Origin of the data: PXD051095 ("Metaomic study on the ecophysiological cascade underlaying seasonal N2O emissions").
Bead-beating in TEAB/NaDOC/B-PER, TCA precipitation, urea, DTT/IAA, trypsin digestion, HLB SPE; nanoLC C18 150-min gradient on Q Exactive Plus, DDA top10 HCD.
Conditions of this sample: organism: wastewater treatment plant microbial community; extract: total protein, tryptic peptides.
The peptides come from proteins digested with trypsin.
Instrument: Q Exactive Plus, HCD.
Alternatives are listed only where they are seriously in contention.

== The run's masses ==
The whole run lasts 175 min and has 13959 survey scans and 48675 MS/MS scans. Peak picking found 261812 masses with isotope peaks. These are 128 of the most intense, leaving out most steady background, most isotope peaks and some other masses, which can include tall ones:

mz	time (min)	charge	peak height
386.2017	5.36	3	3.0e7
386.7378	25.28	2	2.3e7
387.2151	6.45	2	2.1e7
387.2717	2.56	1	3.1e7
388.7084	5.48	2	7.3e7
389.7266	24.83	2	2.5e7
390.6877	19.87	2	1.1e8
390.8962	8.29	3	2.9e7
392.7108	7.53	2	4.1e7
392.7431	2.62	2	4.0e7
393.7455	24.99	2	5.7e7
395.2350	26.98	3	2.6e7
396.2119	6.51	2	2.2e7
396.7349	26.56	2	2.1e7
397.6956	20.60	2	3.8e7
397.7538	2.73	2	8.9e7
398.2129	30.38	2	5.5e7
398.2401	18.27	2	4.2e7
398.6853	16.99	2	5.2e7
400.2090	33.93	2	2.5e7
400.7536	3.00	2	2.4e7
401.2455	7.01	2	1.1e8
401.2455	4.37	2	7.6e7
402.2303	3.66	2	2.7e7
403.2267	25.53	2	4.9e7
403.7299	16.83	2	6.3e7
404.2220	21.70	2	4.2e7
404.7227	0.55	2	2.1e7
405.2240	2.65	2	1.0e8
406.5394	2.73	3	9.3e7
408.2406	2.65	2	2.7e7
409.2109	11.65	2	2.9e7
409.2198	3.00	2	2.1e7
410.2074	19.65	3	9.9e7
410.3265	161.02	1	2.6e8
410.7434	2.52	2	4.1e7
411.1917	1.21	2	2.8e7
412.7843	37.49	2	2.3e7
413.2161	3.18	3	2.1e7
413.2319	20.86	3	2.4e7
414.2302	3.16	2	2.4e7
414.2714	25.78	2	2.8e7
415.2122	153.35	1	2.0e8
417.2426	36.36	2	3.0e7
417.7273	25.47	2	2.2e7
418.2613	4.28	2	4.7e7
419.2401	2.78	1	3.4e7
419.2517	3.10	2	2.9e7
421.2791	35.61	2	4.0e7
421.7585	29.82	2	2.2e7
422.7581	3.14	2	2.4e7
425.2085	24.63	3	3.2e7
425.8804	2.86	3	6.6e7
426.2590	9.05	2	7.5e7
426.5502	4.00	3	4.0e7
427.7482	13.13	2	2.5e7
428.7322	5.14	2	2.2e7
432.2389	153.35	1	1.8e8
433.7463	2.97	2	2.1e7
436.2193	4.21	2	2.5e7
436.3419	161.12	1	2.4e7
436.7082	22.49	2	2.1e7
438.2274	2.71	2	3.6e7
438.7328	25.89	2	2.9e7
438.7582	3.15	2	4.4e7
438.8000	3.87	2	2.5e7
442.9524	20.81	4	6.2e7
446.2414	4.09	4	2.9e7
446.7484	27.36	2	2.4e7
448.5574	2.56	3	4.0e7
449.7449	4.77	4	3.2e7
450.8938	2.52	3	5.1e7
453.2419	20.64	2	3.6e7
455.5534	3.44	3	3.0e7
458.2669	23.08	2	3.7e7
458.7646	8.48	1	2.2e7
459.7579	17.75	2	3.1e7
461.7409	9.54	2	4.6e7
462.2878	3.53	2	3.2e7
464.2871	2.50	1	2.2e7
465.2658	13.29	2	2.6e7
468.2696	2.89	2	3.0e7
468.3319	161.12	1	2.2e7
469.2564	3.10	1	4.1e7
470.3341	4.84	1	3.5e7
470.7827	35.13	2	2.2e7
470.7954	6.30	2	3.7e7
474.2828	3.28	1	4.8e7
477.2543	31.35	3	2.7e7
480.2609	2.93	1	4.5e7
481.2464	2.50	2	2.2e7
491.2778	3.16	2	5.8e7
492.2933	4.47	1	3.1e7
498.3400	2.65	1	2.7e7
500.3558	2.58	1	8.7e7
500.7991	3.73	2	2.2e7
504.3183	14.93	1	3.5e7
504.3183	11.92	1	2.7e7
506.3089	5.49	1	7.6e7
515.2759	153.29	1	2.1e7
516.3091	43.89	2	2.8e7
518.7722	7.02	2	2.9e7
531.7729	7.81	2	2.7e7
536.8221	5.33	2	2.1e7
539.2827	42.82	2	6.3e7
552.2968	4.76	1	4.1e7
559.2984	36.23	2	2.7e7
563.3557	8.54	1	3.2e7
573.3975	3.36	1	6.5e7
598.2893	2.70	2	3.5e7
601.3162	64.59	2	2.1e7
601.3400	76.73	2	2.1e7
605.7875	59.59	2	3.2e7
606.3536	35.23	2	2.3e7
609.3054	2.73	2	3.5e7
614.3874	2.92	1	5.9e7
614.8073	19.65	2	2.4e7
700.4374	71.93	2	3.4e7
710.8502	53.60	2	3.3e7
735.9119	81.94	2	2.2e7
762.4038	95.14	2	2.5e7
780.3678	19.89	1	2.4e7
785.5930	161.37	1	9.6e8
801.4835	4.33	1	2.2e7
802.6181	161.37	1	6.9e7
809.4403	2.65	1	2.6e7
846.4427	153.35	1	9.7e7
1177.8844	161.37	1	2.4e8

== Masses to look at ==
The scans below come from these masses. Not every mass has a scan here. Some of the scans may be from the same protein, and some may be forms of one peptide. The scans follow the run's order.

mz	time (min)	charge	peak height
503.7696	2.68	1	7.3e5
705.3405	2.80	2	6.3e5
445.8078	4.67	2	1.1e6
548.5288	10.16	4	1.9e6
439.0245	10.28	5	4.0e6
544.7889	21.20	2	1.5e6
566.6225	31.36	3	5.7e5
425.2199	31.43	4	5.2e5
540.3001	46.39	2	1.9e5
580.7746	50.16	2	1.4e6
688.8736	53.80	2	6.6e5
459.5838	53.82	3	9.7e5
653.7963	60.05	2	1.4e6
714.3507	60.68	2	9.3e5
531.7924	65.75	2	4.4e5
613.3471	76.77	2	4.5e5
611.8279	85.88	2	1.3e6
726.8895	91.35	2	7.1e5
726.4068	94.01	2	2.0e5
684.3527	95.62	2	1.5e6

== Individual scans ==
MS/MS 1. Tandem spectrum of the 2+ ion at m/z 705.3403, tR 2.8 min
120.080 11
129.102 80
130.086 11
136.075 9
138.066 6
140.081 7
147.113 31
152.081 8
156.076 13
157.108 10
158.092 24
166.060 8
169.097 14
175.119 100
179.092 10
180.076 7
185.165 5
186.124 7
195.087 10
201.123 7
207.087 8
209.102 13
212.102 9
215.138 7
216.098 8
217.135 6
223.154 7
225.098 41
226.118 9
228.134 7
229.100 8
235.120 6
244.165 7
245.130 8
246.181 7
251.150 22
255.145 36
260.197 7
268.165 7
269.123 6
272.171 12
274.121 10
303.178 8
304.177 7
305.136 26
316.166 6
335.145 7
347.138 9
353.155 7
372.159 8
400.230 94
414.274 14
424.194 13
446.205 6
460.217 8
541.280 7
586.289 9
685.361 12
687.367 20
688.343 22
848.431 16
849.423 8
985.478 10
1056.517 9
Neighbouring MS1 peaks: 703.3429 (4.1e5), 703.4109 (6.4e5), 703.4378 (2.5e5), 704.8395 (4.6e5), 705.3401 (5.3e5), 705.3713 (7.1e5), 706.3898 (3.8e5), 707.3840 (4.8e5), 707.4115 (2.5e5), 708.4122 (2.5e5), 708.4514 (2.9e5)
Explained peaks:
  175.119 y1
  272.171 y2
  400.230 y4
  586.289 y6
  685.361 y7
  848.431 y8
  985.478 y9
  1056.517 y10
  225.098 b2
  353.155 b3
  424.194 b4
  157.108 y1-H2O
  158.092 y1-NH3
  255.145 y2-NH3
  207.087 b2-H2O
  335.145 b3-H2O
  169.097 int AP
  209.102 int AH
  216.098 int SQ
  226.118 int GAP
  136.075 immonium Y
Candidates, best first:
1. HSQAHYVADGAPR isolated at M+1: 99%
From: Fumarate reductase flavoprotein subunit (ACCUM_1531, A0A5S4EIZ8, Candidatus Accumulibacter)

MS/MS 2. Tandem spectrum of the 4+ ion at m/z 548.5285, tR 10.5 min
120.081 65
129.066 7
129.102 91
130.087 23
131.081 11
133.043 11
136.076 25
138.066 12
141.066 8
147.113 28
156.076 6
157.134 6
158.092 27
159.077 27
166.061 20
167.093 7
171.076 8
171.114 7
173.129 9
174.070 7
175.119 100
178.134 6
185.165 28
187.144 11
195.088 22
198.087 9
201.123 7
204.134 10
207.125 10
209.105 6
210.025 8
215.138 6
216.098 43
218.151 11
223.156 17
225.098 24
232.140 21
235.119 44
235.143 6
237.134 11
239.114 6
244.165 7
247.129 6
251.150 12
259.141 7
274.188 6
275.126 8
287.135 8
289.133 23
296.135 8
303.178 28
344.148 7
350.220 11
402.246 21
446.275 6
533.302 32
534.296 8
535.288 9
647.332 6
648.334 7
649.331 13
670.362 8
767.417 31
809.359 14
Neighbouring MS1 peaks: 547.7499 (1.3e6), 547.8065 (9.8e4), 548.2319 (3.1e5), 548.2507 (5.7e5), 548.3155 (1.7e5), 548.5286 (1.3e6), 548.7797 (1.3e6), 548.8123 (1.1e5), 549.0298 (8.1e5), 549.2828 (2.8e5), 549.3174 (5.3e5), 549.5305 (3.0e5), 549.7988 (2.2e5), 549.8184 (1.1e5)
Explained peaks:
  175.119 y1
  446.275 y4
  533.302 y5
  670.362 y6
  767.417 y7
  350.220 b3
  158.092 y1-NH3
  185.165 a2
  120.081 immonium F
Candidates, best first:
1. LVHGGSEVFHSHHPHSGTIR: 90%
From: Plastocyanin-like domain-containing protein (NIDE3937, D8P7X5, Nitrospira defluvii)

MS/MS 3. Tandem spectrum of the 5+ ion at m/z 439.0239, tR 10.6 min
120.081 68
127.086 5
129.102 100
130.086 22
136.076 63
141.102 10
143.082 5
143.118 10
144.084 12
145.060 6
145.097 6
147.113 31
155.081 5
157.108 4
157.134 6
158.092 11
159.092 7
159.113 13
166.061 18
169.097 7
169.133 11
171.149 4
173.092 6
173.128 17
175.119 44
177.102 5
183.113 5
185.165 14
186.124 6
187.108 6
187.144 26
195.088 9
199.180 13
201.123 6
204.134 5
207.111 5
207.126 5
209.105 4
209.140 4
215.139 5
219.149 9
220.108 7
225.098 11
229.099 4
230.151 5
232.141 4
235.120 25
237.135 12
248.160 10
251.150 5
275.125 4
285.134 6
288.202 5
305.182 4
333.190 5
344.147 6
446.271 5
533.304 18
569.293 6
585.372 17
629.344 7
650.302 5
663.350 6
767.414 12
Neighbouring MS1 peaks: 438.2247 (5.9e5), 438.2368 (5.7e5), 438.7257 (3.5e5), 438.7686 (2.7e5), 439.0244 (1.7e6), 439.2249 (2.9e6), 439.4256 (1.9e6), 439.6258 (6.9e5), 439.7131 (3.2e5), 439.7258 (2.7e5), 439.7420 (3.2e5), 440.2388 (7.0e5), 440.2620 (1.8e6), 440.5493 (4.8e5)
Same neutral mass as scan 2, at another charge and at about the same time. Shared peaks include that scan's y1, y4, y5 and y7.
Explained peaks:
  175.119 y1
  288.202 y2
  446.271 y4
  533.304 y5
  767.414 y7
  157.108 y1-H2O
  158.092 y1-NH3
  186.124 y3-H2O^2+
  185.165 a2
  120.081 immonium F
Candidates, best first:
1. LVHGGSEVFHSHHPHSGTIR: 90%
From: Plastocyanin-like domain-containing protein (NIDE3937, D8P7X5, Nitrospira defluvii)

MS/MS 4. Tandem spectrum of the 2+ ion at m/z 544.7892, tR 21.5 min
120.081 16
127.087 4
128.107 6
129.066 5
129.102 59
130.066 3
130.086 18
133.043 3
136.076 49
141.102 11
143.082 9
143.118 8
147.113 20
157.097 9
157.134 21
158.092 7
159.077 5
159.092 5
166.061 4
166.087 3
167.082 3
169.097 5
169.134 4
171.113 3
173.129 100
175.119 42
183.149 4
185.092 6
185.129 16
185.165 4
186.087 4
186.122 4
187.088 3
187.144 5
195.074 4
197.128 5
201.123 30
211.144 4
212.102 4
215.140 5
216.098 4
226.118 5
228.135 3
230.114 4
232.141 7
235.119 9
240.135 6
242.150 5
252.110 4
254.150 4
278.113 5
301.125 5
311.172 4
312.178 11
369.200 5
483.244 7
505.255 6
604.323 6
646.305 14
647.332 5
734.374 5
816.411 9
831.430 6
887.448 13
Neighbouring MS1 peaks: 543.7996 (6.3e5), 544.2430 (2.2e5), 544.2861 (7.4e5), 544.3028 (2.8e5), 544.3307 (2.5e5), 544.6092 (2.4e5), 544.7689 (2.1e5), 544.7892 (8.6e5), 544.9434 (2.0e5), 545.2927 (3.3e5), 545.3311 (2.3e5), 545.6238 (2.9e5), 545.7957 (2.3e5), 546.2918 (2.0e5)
Explained peaks:
  175.119 y1
  232.141 y2
  369.200 y3
  483.244 y4
  646.305 y5
  816.411 y7
  887.448 y8
  201.123 b2
  158.092 y1-NH3
  254.150 b3-H2O
  311.172 b4-H2O
  173.129 a2
  129.066 int AG
  143.118 int GL-CO
  157.134 int LA-CO
  171.113 int GL
  185.129 int LA
  242.150 int LAG
  252.110 int NH
  278.113 int YN
  136.076 immonium Y
Candidates, best first:
1. SLAGLYNHGR isolated at M+1: 99%
From: fructose-bisphosphate aldolase (fbaB, R4YZ64, Candidatus Neomicrothrix)

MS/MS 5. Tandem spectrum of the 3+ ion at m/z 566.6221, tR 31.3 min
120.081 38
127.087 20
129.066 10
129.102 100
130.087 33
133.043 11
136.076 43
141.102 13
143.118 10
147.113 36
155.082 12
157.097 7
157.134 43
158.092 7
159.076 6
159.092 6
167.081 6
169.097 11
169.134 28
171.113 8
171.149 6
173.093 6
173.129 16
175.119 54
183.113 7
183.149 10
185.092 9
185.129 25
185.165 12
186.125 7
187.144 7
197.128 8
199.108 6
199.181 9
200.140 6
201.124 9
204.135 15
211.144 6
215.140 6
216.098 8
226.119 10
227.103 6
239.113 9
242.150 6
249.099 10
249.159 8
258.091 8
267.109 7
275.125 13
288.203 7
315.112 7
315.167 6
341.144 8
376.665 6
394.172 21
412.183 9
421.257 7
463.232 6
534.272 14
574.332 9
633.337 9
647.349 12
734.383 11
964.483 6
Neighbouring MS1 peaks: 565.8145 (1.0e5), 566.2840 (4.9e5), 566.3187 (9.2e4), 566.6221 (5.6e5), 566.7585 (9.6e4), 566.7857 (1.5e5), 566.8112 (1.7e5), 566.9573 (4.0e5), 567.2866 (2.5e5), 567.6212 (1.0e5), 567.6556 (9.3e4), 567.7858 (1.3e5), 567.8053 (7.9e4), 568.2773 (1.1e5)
Explained peaks:
  175.119 y1
  421.257 y3
  647.349 y5
  734.383 y6
  275.125 b2
  412.183 b3
  376.665 b7^2+
  964.483 b9
  158.092 y1-NH3
  394.172 b3-H2O
  226.119 int PAG
  341.144 int PAGD
  120.081 immonium F
Candidates, best first:
1. HHHPAGDLVSPEFVR: 99%
From: Plastocyanin-like domain-containing protein (NIDE3937, D8P7X5, Nitrospira defluvii)

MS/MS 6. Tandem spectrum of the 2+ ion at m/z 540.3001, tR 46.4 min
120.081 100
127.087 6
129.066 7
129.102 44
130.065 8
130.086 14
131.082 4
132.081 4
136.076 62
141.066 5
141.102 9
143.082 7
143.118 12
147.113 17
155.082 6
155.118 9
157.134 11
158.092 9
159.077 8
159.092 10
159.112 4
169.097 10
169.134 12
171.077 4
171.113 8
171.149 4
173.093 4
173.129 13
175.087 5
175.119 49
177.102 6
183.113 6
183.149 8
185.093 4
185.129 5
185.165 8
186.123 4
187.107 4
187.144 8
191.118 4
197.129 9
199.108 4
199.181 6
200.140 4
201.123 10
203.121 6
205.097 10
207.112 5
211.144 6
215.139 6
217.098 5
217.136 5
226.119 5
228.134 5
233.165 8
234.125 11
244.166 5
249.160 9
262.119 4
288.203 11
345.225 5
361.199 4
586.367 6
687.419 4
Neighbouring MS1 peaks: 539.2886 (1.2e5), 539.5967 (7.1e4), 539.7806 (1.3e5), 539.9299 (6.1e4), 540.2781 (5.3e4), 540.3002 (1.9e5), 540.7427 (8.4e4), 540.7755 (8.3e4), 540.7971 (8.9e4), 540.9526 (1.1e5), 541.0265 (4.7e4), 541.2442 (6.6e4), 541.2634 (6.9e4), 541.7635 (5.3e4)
Explained peaks:
  175.119 y1
  288.203 y2
  345.225 y3
  586.367 y6
  687.419 y7
  205.097 b2
  158.092 y1-NH3
  177.102 a2
  120.081 immonium F
Candidates, best first:
1. FGTSTGALGIR: 70%
From: Cytochrome c (E4Q23_05195, A0ABX1TUU6, Candidatus Accumulibacter), if the peptide is right

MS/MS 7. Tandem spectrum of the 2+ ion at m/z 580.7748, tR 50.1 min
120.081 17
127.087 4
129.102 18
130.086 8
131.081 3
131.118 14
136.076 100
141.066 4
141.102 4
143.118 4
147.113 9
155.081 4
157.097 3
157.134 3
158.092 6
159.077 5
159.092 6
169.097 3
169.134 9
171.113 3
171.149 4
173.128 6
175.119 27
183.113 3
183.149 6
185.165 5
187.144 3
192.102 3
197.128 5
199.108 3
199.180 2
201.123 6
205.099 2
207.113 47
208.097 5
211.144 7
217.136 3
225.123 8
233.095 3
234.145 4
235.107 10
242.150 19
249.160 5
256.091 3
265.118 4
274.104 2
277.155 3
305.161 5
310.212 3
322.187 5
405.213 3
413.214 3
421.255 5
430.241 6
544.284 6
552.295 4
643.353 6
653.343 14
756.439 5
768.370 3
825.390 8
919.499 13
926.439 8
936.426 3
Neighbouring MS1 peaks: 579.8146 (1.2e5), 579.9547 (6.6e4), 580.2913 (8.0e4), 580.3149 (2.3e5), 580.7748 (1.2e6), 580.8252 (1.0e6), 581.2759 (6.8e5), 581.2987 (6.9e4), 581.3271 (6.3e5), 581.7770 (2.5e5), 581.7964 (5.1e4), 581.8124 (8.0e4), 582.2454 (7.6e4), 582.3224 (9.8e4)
Explained peaks:
  175.119 y1
  322.187 y2
  421.255 y3
  552.295 y4
  653.343 y5
  768.370 y6
  825.390 y7
  926.439 y8
  235.107 b2
  158.092 y1-NH3
  305.161 y2-NH3
  207.113 a2
  131.081 int TG-CO
  141.066 int TG-H2O
  159.077 int TG
  205.099 int TM-CO
  233.095 int TM
  256.091 int TGD-H2O
  265.118 int YT
  274.104 int TGD
  120.081 immonium F
  136.076 immonium Y
Candidates, best first:
1. AYTGDTMVFR: 99%
From: Plastocyanin-like domain-containing protein (NIDE3937, D8P7X5, Nitrospira defluvii)

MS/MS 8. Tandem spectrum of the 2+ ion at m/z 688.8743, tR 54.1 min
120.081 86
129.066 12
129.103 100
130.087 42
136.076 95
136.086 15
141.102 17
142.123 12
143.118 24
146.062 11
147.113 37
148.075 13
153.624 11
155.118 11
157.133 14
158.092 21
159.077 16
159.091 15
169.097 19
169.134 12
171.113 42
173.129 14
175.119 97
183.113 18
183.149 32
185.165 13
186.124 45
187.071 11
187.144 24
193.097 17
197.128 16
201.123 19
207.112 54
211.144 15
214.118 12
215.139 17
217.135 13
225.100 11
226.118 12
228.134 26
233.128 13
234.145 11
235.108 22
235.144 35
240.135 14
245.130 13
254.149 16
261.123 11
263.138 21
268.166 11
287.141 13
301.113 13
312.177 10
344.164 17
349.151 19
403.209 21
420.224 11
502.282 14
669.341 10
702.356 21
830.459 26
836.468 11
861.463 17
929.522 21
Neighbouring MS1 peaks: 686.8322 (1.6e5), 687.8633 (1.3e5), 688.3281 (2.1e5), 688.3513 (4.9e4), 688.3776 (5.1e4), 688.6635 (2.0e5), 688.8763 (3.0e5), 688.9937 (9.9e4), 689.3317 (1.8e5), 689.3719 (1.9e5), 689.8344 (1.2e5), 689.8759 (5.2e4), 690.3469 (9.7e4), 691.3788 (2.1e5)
Explained peaks:
  147.113 y1
  830.459 y7
  929.522 y8
  235.108 b2
  349.151 b3
  129.103 y1-H2O
  130.087 y1-NH3
  207.112 a2
  120.081 immonium F
Candidates, best first:
1. SFNVVALDRPMK: 90%
From: Plastocyanin-like domain-containing protein (NIDE3937, D8P7X5, Nitrospira defluvii)

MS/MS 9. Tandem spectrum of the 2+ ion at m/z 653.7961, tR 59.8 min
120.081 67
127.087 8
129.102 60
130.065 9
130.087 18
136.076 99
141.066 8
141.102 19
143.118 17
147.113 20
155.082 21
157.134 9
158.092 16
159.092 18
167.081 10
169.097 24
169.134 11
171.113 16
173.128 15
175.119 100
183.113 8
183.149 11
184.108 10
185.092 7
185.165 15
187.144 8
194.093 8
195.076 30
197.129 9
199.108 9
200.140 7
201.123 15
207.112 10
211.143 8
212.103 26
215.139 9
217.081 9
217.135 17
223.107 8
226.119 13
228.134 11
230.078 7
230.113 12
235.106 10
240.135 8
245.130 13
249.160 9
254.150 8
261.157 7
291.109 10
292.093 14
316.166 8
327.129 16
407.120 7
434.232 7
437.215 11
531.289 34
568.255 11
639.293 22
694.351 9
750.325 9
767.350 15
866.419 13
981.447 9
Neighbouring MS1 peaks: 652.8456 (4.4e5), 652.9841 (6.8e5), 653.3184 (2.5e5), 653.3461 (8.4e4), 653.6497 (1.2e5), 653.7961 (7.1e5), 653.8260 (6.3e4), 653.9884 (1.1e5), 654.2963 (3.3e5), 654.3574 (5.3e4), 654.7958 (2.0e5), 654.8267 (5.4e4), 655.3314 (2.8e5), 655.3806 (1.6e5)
Explained peaks:
  175.119 y1
  437.215 y3
  568.255 y4
  639.293 y5
  767.350 y6
  866.419 y7
  981.447 y8
  212.103 b2
  158.092 y1-NH3
  750.325 y6-NH3
  194.093 b2-H2O
  195.076 b2-NH3
  184.108 a2
  327.129 int PND
  120.081 immonium F
Candidates, best first:
1. NPNDVQAMFDR: 99%
From: Copper-containing nitrite reductase (NIDE2534, D8PG56, Nitrospira defluvii)

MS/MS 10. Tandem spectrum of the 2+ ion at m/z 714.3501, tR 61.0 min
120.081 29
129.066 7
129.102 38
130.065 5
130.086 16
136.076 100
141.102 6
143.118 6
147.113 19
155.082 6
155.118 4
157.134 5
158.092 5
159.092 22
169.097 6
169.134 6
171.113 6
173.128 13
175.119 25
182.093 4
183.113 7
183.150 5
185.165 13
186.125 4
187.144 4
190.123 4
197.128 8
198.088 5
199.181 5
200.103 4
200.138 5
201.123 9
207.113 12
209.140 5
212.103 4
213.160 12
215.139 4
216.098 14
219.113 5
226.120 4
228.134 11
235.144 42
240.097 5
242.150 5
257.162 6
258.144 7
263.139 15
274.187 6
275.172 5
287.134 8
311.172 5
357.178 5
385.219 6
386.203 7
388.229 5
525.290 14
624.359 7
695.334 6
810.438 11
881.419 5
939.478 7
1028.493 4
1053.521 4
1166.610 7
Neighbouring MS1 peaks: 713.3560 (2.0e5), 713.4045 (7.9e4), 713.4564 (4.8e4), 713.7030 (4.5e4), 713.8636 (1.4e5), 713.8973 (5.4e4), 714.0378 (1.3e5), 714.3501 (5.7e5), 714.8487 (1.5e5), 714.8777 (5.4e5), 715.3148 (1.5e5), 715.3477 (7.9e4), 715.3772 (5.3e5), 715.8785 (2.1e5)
Explained peaks:
  147.113 y1
  275.172 y2
  695.334 y5
  881.419 y6
  1028.493 y7
  201.123 b2
  129.102 y1-H2O
  130.086 y1-NH3
  257.162 y2-H2O
  258.144 y2-NH3
  385.219 y3-H2O
  386.203 y3-NH3
  183.113 b2-H2O
  311.172 b3-H2O
  173.128 a2
  287.134 int SQA
  120.081 immonium F
  136.076 immonium Y
  159.092 immonium W
Candidates, best first:
1. LSQAFWYEQQK: 99%
From: Fumarate reductase flavoprotein subunit (ACCUM_1531, A0A5S4EIZ8, Candidatus Accumulibacter)

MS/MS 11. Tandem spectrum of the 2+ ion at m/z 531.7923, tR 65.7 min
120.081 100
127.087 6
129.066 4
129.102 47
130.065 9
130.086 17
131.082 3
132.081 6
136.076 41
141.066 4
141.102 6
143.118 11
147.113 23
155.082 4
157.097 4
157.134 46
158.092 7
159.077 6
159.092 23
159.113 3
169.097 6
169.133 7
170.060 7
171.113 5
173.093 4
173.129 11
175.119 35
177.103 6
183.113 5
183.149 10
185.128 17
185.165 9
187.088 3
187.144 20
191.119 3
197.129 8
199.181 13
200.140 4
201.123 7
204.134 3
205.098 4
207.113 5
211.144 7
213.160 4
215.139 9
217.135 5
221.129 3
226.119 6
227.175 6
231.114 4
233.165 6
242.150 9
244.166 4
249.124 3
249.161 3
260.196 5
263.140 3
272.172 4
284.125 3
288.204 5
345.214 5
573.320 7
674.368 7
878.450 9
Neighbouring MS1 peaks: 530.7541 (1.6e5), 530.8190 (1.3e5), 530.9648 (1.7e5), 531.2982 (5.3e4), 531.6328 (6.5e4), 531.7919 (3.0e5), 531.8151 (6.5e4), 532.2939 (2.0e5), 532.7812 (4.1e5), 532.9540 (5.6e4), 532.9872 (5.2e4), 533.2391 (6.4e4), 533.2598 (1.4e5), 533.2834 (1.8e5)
Explained peaks:
  175.119 y1
  288.204 y2
  573.320 y5
  674.368 y6
  878.450 y8
  185.128 b2
  242.150 b3
  158.092 y1-NH3
  157.134 a2
  120.081 immonium F
Candidates, best first:
1. ALGFTGPMLR: 95%
From: NADH-quinone oxidoreductase subunit D (nuoD, A0A1H2DQM3, Nitrosomonas ureae)

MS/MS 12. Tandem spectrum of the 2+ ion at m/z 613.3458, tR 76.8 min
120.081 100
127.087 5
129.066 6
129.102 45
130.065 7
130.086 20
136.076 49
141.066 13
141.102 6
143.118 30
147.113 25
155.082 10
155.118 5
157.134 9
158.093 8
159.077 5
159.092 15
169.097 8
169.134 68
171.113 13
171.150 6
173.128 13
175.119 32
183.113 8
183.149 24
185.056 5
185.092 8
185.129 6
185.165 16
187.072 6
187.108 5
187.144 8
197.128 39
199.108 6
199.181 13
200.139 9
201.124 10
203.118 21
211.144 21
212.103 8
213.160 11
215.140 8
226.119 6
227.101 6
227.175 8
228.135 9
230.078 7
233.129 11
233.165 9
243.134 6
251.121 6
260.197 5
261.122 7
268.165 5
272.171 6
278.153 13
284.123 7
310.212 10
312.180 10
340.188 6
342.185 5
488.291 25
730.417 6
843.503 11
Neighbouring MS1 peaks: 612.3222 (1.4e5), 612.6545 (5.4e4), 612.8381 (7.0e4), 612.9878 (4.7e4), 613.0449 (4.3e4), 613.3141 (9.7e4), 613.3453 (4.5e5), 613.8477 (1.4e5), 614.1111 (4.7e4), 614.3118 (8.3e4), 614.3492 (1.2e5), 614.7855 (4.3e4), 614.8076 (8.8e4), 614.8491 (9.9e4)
Explained peaks:
  147.113 y1
  278.153 y2
  488.291 y4
  730.417 y6
  843.503 y7
  187.072 b2
  284.123 b3
  129.102 y1-H2O
  130.086 y1-NH3
  159.077 a2
Candidates, best first:
1. ADPVLLEPIMK: 90%
From: Elongation factor G (fusA, D8PCU9, Nitrospira defluvii)

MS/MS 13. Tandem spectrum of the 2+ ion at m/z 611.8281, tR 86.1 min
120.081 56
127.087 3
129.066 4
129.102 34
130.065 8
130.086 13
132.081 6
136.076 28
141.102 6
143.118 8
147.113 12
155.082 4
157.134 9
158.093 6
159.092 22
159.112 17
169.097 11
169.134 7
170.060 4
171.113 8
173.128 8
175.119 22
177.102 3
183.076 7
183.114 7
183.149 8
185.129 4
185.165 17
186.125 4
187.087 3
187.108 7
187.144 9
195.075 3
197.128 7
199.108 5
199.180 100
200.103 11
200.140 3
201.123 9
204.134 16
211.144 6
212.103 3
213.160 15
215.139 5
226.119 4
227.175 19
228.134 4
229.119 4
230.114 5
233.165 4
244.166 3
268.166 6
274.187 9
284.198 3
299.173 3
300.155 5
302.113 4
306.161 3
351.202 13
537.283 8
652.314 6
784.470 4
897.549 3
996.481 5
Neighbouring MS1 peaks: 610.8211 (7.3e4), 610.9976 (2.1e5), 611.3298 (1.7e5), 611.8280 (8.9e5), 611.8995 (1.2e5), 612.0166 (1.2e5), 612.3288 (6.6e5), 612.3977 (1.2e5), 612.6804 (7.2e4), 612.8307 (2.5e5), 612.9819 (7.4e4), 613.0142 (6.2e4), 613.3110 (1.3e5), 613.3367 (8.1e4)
Explained peaks:
  147.113 y1
  204.134 y2
  351.202 y3
  537.283 y4
  652.314 y5
  996.481 y9
  227.175 b2
  284.198 b3
  129.102 y1-H2O
  130.086 y1-NH3
  186.125 y2-H2O
  187.108 y2-NH3
  199.180 a2
  143.118 int IG-CO
  171.113 int IG
  173.128 int TV-CO
  183.114 int TV-H2O
  201.123 int TV
  302.113 int DW
  120.081 immonium F
  159.092 immonium W
Candidates, best first:
1. LIGSTVDWFGK: 99%
From: Plastocyanin-like domain-containing protein (NIDE3937, D8P7X5, Nitrospira defluvii)

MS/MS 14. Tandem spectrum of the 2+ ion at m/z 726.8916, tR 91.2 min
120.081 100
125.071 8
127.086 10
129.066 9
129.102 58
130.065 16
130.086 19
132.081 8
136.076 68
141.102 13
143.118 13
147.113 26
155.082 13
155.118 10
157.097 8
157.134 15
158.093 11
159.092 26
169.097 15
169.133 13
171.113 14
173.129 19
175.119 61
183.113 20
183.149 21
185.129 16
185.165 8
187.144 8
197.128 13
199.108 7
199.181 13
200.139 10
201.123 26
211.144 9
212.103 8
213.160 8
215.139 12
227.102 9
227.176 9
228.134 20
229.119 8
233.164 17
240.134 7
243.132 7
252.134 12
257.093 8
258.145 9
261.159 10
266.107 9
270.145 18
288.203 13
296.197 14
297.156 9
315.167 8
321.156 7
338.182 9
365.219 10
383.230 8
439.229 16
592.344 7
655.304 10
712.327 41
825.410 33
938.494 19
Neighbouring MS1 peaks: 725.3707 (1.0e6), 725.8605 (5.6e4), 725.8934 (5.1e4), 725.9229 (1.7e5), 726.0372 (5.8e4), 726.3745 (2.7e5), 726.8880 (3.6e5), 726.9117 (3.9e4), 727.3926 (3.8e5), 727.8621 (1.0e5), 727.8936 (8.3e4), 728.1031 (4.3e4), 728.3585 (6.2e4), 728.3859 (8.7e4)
Explained peaks:
  175.119 y1
  338.182 y2
  439.229 y3
  655.304 y5
  712.327 y6
  825.410 y7
  938.494 y8
  228.134 b3
  315.167 b4
  158.093 y1-NH3
  321.156 y2-NH3
  297.156 b4-H2O
  200.139 a3
  240.134 int GLS-H2O
  258.145 int GLS
  136.076 immonium Y
Candidates, best first:
1. GGLSSLLLGSETYR: 99%
From: Universal stress protein UspE (AW09_000493, A0A080M1P5, Candidatus Accumulibacter)

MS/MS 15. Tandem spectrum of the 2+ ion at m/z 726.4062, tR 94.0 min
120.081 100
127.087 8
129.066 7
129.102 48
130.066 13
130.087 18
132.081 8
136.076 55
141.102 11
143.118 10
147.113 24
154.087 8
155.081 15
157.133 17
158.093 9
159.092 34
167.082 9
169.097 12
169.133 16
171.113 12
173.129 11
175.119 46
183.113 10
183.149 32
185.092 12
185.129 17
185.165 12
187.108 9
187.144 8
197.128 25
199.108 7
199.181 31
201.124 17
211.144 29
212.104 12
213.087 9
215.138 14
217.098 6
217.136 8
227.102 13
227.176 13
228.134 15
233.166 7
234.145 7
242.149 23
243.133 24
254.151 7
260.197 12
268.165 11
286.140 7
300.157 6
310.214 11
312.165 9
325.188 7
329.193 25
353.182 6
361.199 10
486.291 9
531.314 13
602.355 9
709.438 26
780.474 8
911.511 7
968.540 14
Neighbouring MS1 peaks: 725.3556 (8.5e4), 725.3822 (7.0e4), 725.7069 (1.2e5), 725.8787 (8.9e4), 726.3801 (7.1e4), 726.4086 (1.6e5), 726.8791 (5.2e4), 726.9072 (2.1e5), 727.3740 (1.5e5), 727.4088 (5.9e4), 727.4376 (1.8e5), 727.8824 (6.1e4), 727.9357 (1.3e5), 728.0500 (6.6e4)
Explained peaks:
  175.119 y1
  329.193 y3
  709.438 y7
  780.474 y8
  911.511 y9
  968.540 y10
  129.066 b2
  242.149 b3
  158.093 y1-NH3
  312.165 y3-NH3
  353.182 b4-H2O
Candidates, best first:
1. GALELGMAPGLLPGR: 99%
From: NADH-quinone oxidoreductase (BN381_160007, R4Z371, Candidatus Neomicrothrix)

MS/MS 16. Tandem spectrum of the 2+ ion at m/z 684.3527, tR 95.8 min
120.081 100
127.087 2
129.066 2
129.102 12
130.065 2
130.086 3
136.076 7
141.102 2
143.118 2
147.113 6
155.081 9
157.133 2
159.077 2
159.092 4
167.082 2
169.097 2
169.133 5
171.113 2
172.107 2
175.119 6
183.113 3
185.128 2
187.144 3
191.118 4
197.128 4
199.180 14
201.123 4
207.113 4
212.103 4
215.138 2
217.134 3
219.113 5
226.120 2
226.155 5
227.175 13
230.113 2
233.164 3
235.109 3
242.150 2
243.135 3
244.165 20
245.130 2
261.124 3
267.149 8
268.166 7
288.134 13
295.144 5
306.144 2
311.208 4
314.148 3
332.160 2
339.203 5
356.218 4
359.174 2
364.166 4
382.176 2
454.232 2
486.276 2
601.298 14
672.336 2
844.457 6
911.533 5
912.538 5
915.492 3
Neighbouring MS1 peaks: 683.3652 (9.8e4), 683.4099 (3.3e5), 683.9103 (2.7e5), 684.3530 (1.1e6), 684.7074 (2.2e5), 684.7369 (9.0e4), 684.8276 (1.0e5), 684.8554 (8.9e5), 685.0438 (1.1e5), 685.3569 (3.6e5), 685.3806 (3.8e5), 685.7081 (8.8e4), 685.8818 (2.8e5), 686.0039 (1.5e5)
Explained peaks:
  147.113 y1
  244.165 y2
  844.457 y8
  915.492 y9
  159.077 b2
  306.144 b3
  129.102 y1-H2O
  130.086 y1-NH3
  226.155 y2-H2O
  288.134 b3-H2O
  127.087 int PG-CO
  141.102 int AP-CO
  143.118 int GL-CO
  155.081 int PG
  157.133 int LA-CO
  169.097 int AP
  171.113 int GL
  185.128 int LA
  191.118 int FA-CO
  207.113 int SF-CO
  219.113 int FA
  226.120 int APG
  235.109 int SF
  242.150 int GLA
  267.149 int FF-CO
  268.166 int PGL
  295.144 int FF
  339.203 int APGL
  364.166 int SFF-H2O
  382.176 int SFF
  601.298 int PGLAFD
  120.081 immonium F
Candidates, best first:
1. ASFFAPGLAFDPK: 98%
From: Plastocyanin-like domain-containing protein (NIDE3937, D8P7X5, Nitrospira defluvii)

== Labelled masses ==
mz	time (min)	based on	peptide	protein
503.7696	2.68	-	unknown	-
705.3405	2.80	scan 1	HSQAHYVADGAPR isolated at M+1	Fumarate reductase flavoprotein subunit (A0A5S4EIZ8)
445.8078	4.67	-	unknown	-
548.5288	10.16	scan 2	LVHGGSEVFHSHHPHSGTIR	Plastocyanin-like domain-containing protein (D8P7X5)
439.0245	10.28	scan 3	LVHGGSEVFHSHHPHSGTIR	Plastocyanin-like domain-containing protein (D8P7X5)
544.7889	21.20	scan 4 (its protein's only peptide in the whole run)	SLAGLYNHGR isolated at M+1	fbaB (rests on one peptide)
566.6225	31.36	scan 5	HHHPAGDLVSPEFVR	Plastocyanin-like domain-containing protein (D8P7X5)
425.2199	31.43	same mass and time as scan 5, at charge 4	HHHPAGDLVSPEFVR	Plastocyanin-like domain-containing protein (D8P7X5)
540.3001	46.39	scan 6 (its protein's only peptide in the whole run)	FGTSTGALGIR (uncertain)	Cytochrome c (A0ABX1TUU6), if the peptide is right (rests on one peptide)
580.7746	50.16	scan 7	AYTGDTMVFR	Plastocyanin-like domain-containing protein (D8P7X5)
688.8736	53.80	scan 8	SFNVVALDRPMK	Plastocyanin-like domain-containing protein (D8P7X5)
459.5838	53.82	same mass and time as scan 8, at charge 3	SFNVVALDRPMK	Plastocyanin-like domain-containing protein (D8P7X5)
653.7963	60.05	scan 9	NPNDVQAMFDR	Copper-containing nitrite reductase (D8PG56)
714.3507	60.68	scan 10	LSQAFWYEQQK	Fumarate reductase flavoprotein subunit (A0A5S4EIZ8)
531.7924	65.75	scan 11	ALGFTGPMLR	nuoD
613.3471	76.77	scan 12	ADPVLLEPIMK	fusA
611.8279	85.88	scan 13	LIGSTVDWFGK	Plastocyanin-like domain-containing protein (D8P7X5)
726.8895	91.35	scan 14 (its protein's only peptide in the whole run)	GGLSSLLLGSETYR	Universal stress protein UspE (A0A080M1P5) (rests on one peptide)
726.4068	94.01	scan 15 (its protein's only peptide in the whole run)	GALELGMAPGLLPGR	NADH-quinone oxidoreductase (R4Z371) (rests on one peptide)
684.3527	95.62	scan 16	ASFFAPGLAFDPK	Plastocyanin-like domain-containing protein (D8P7X5)

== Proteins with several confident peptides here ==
- Scans 1 and 10: 2 peptides of Fumarate reductase flavoprotein subunit (ACCUM_1531, A0A5S4EIZ8, Candidatus Accumulibacter). These scans cover residues 289-299 and 549-561 of its 595 residues.
- Scans 2, 3, 5, 7, 8, 13 and 16: 6 peptides of Plastocyanin-like domain-containing protein (NIDE3937, D8P7X5, Nitrospira defluvii). These scans cover residues 442-461, 579-589, 950-964, 1137-1146, 1260-1271 and 1339-1351 of its 1645 residues.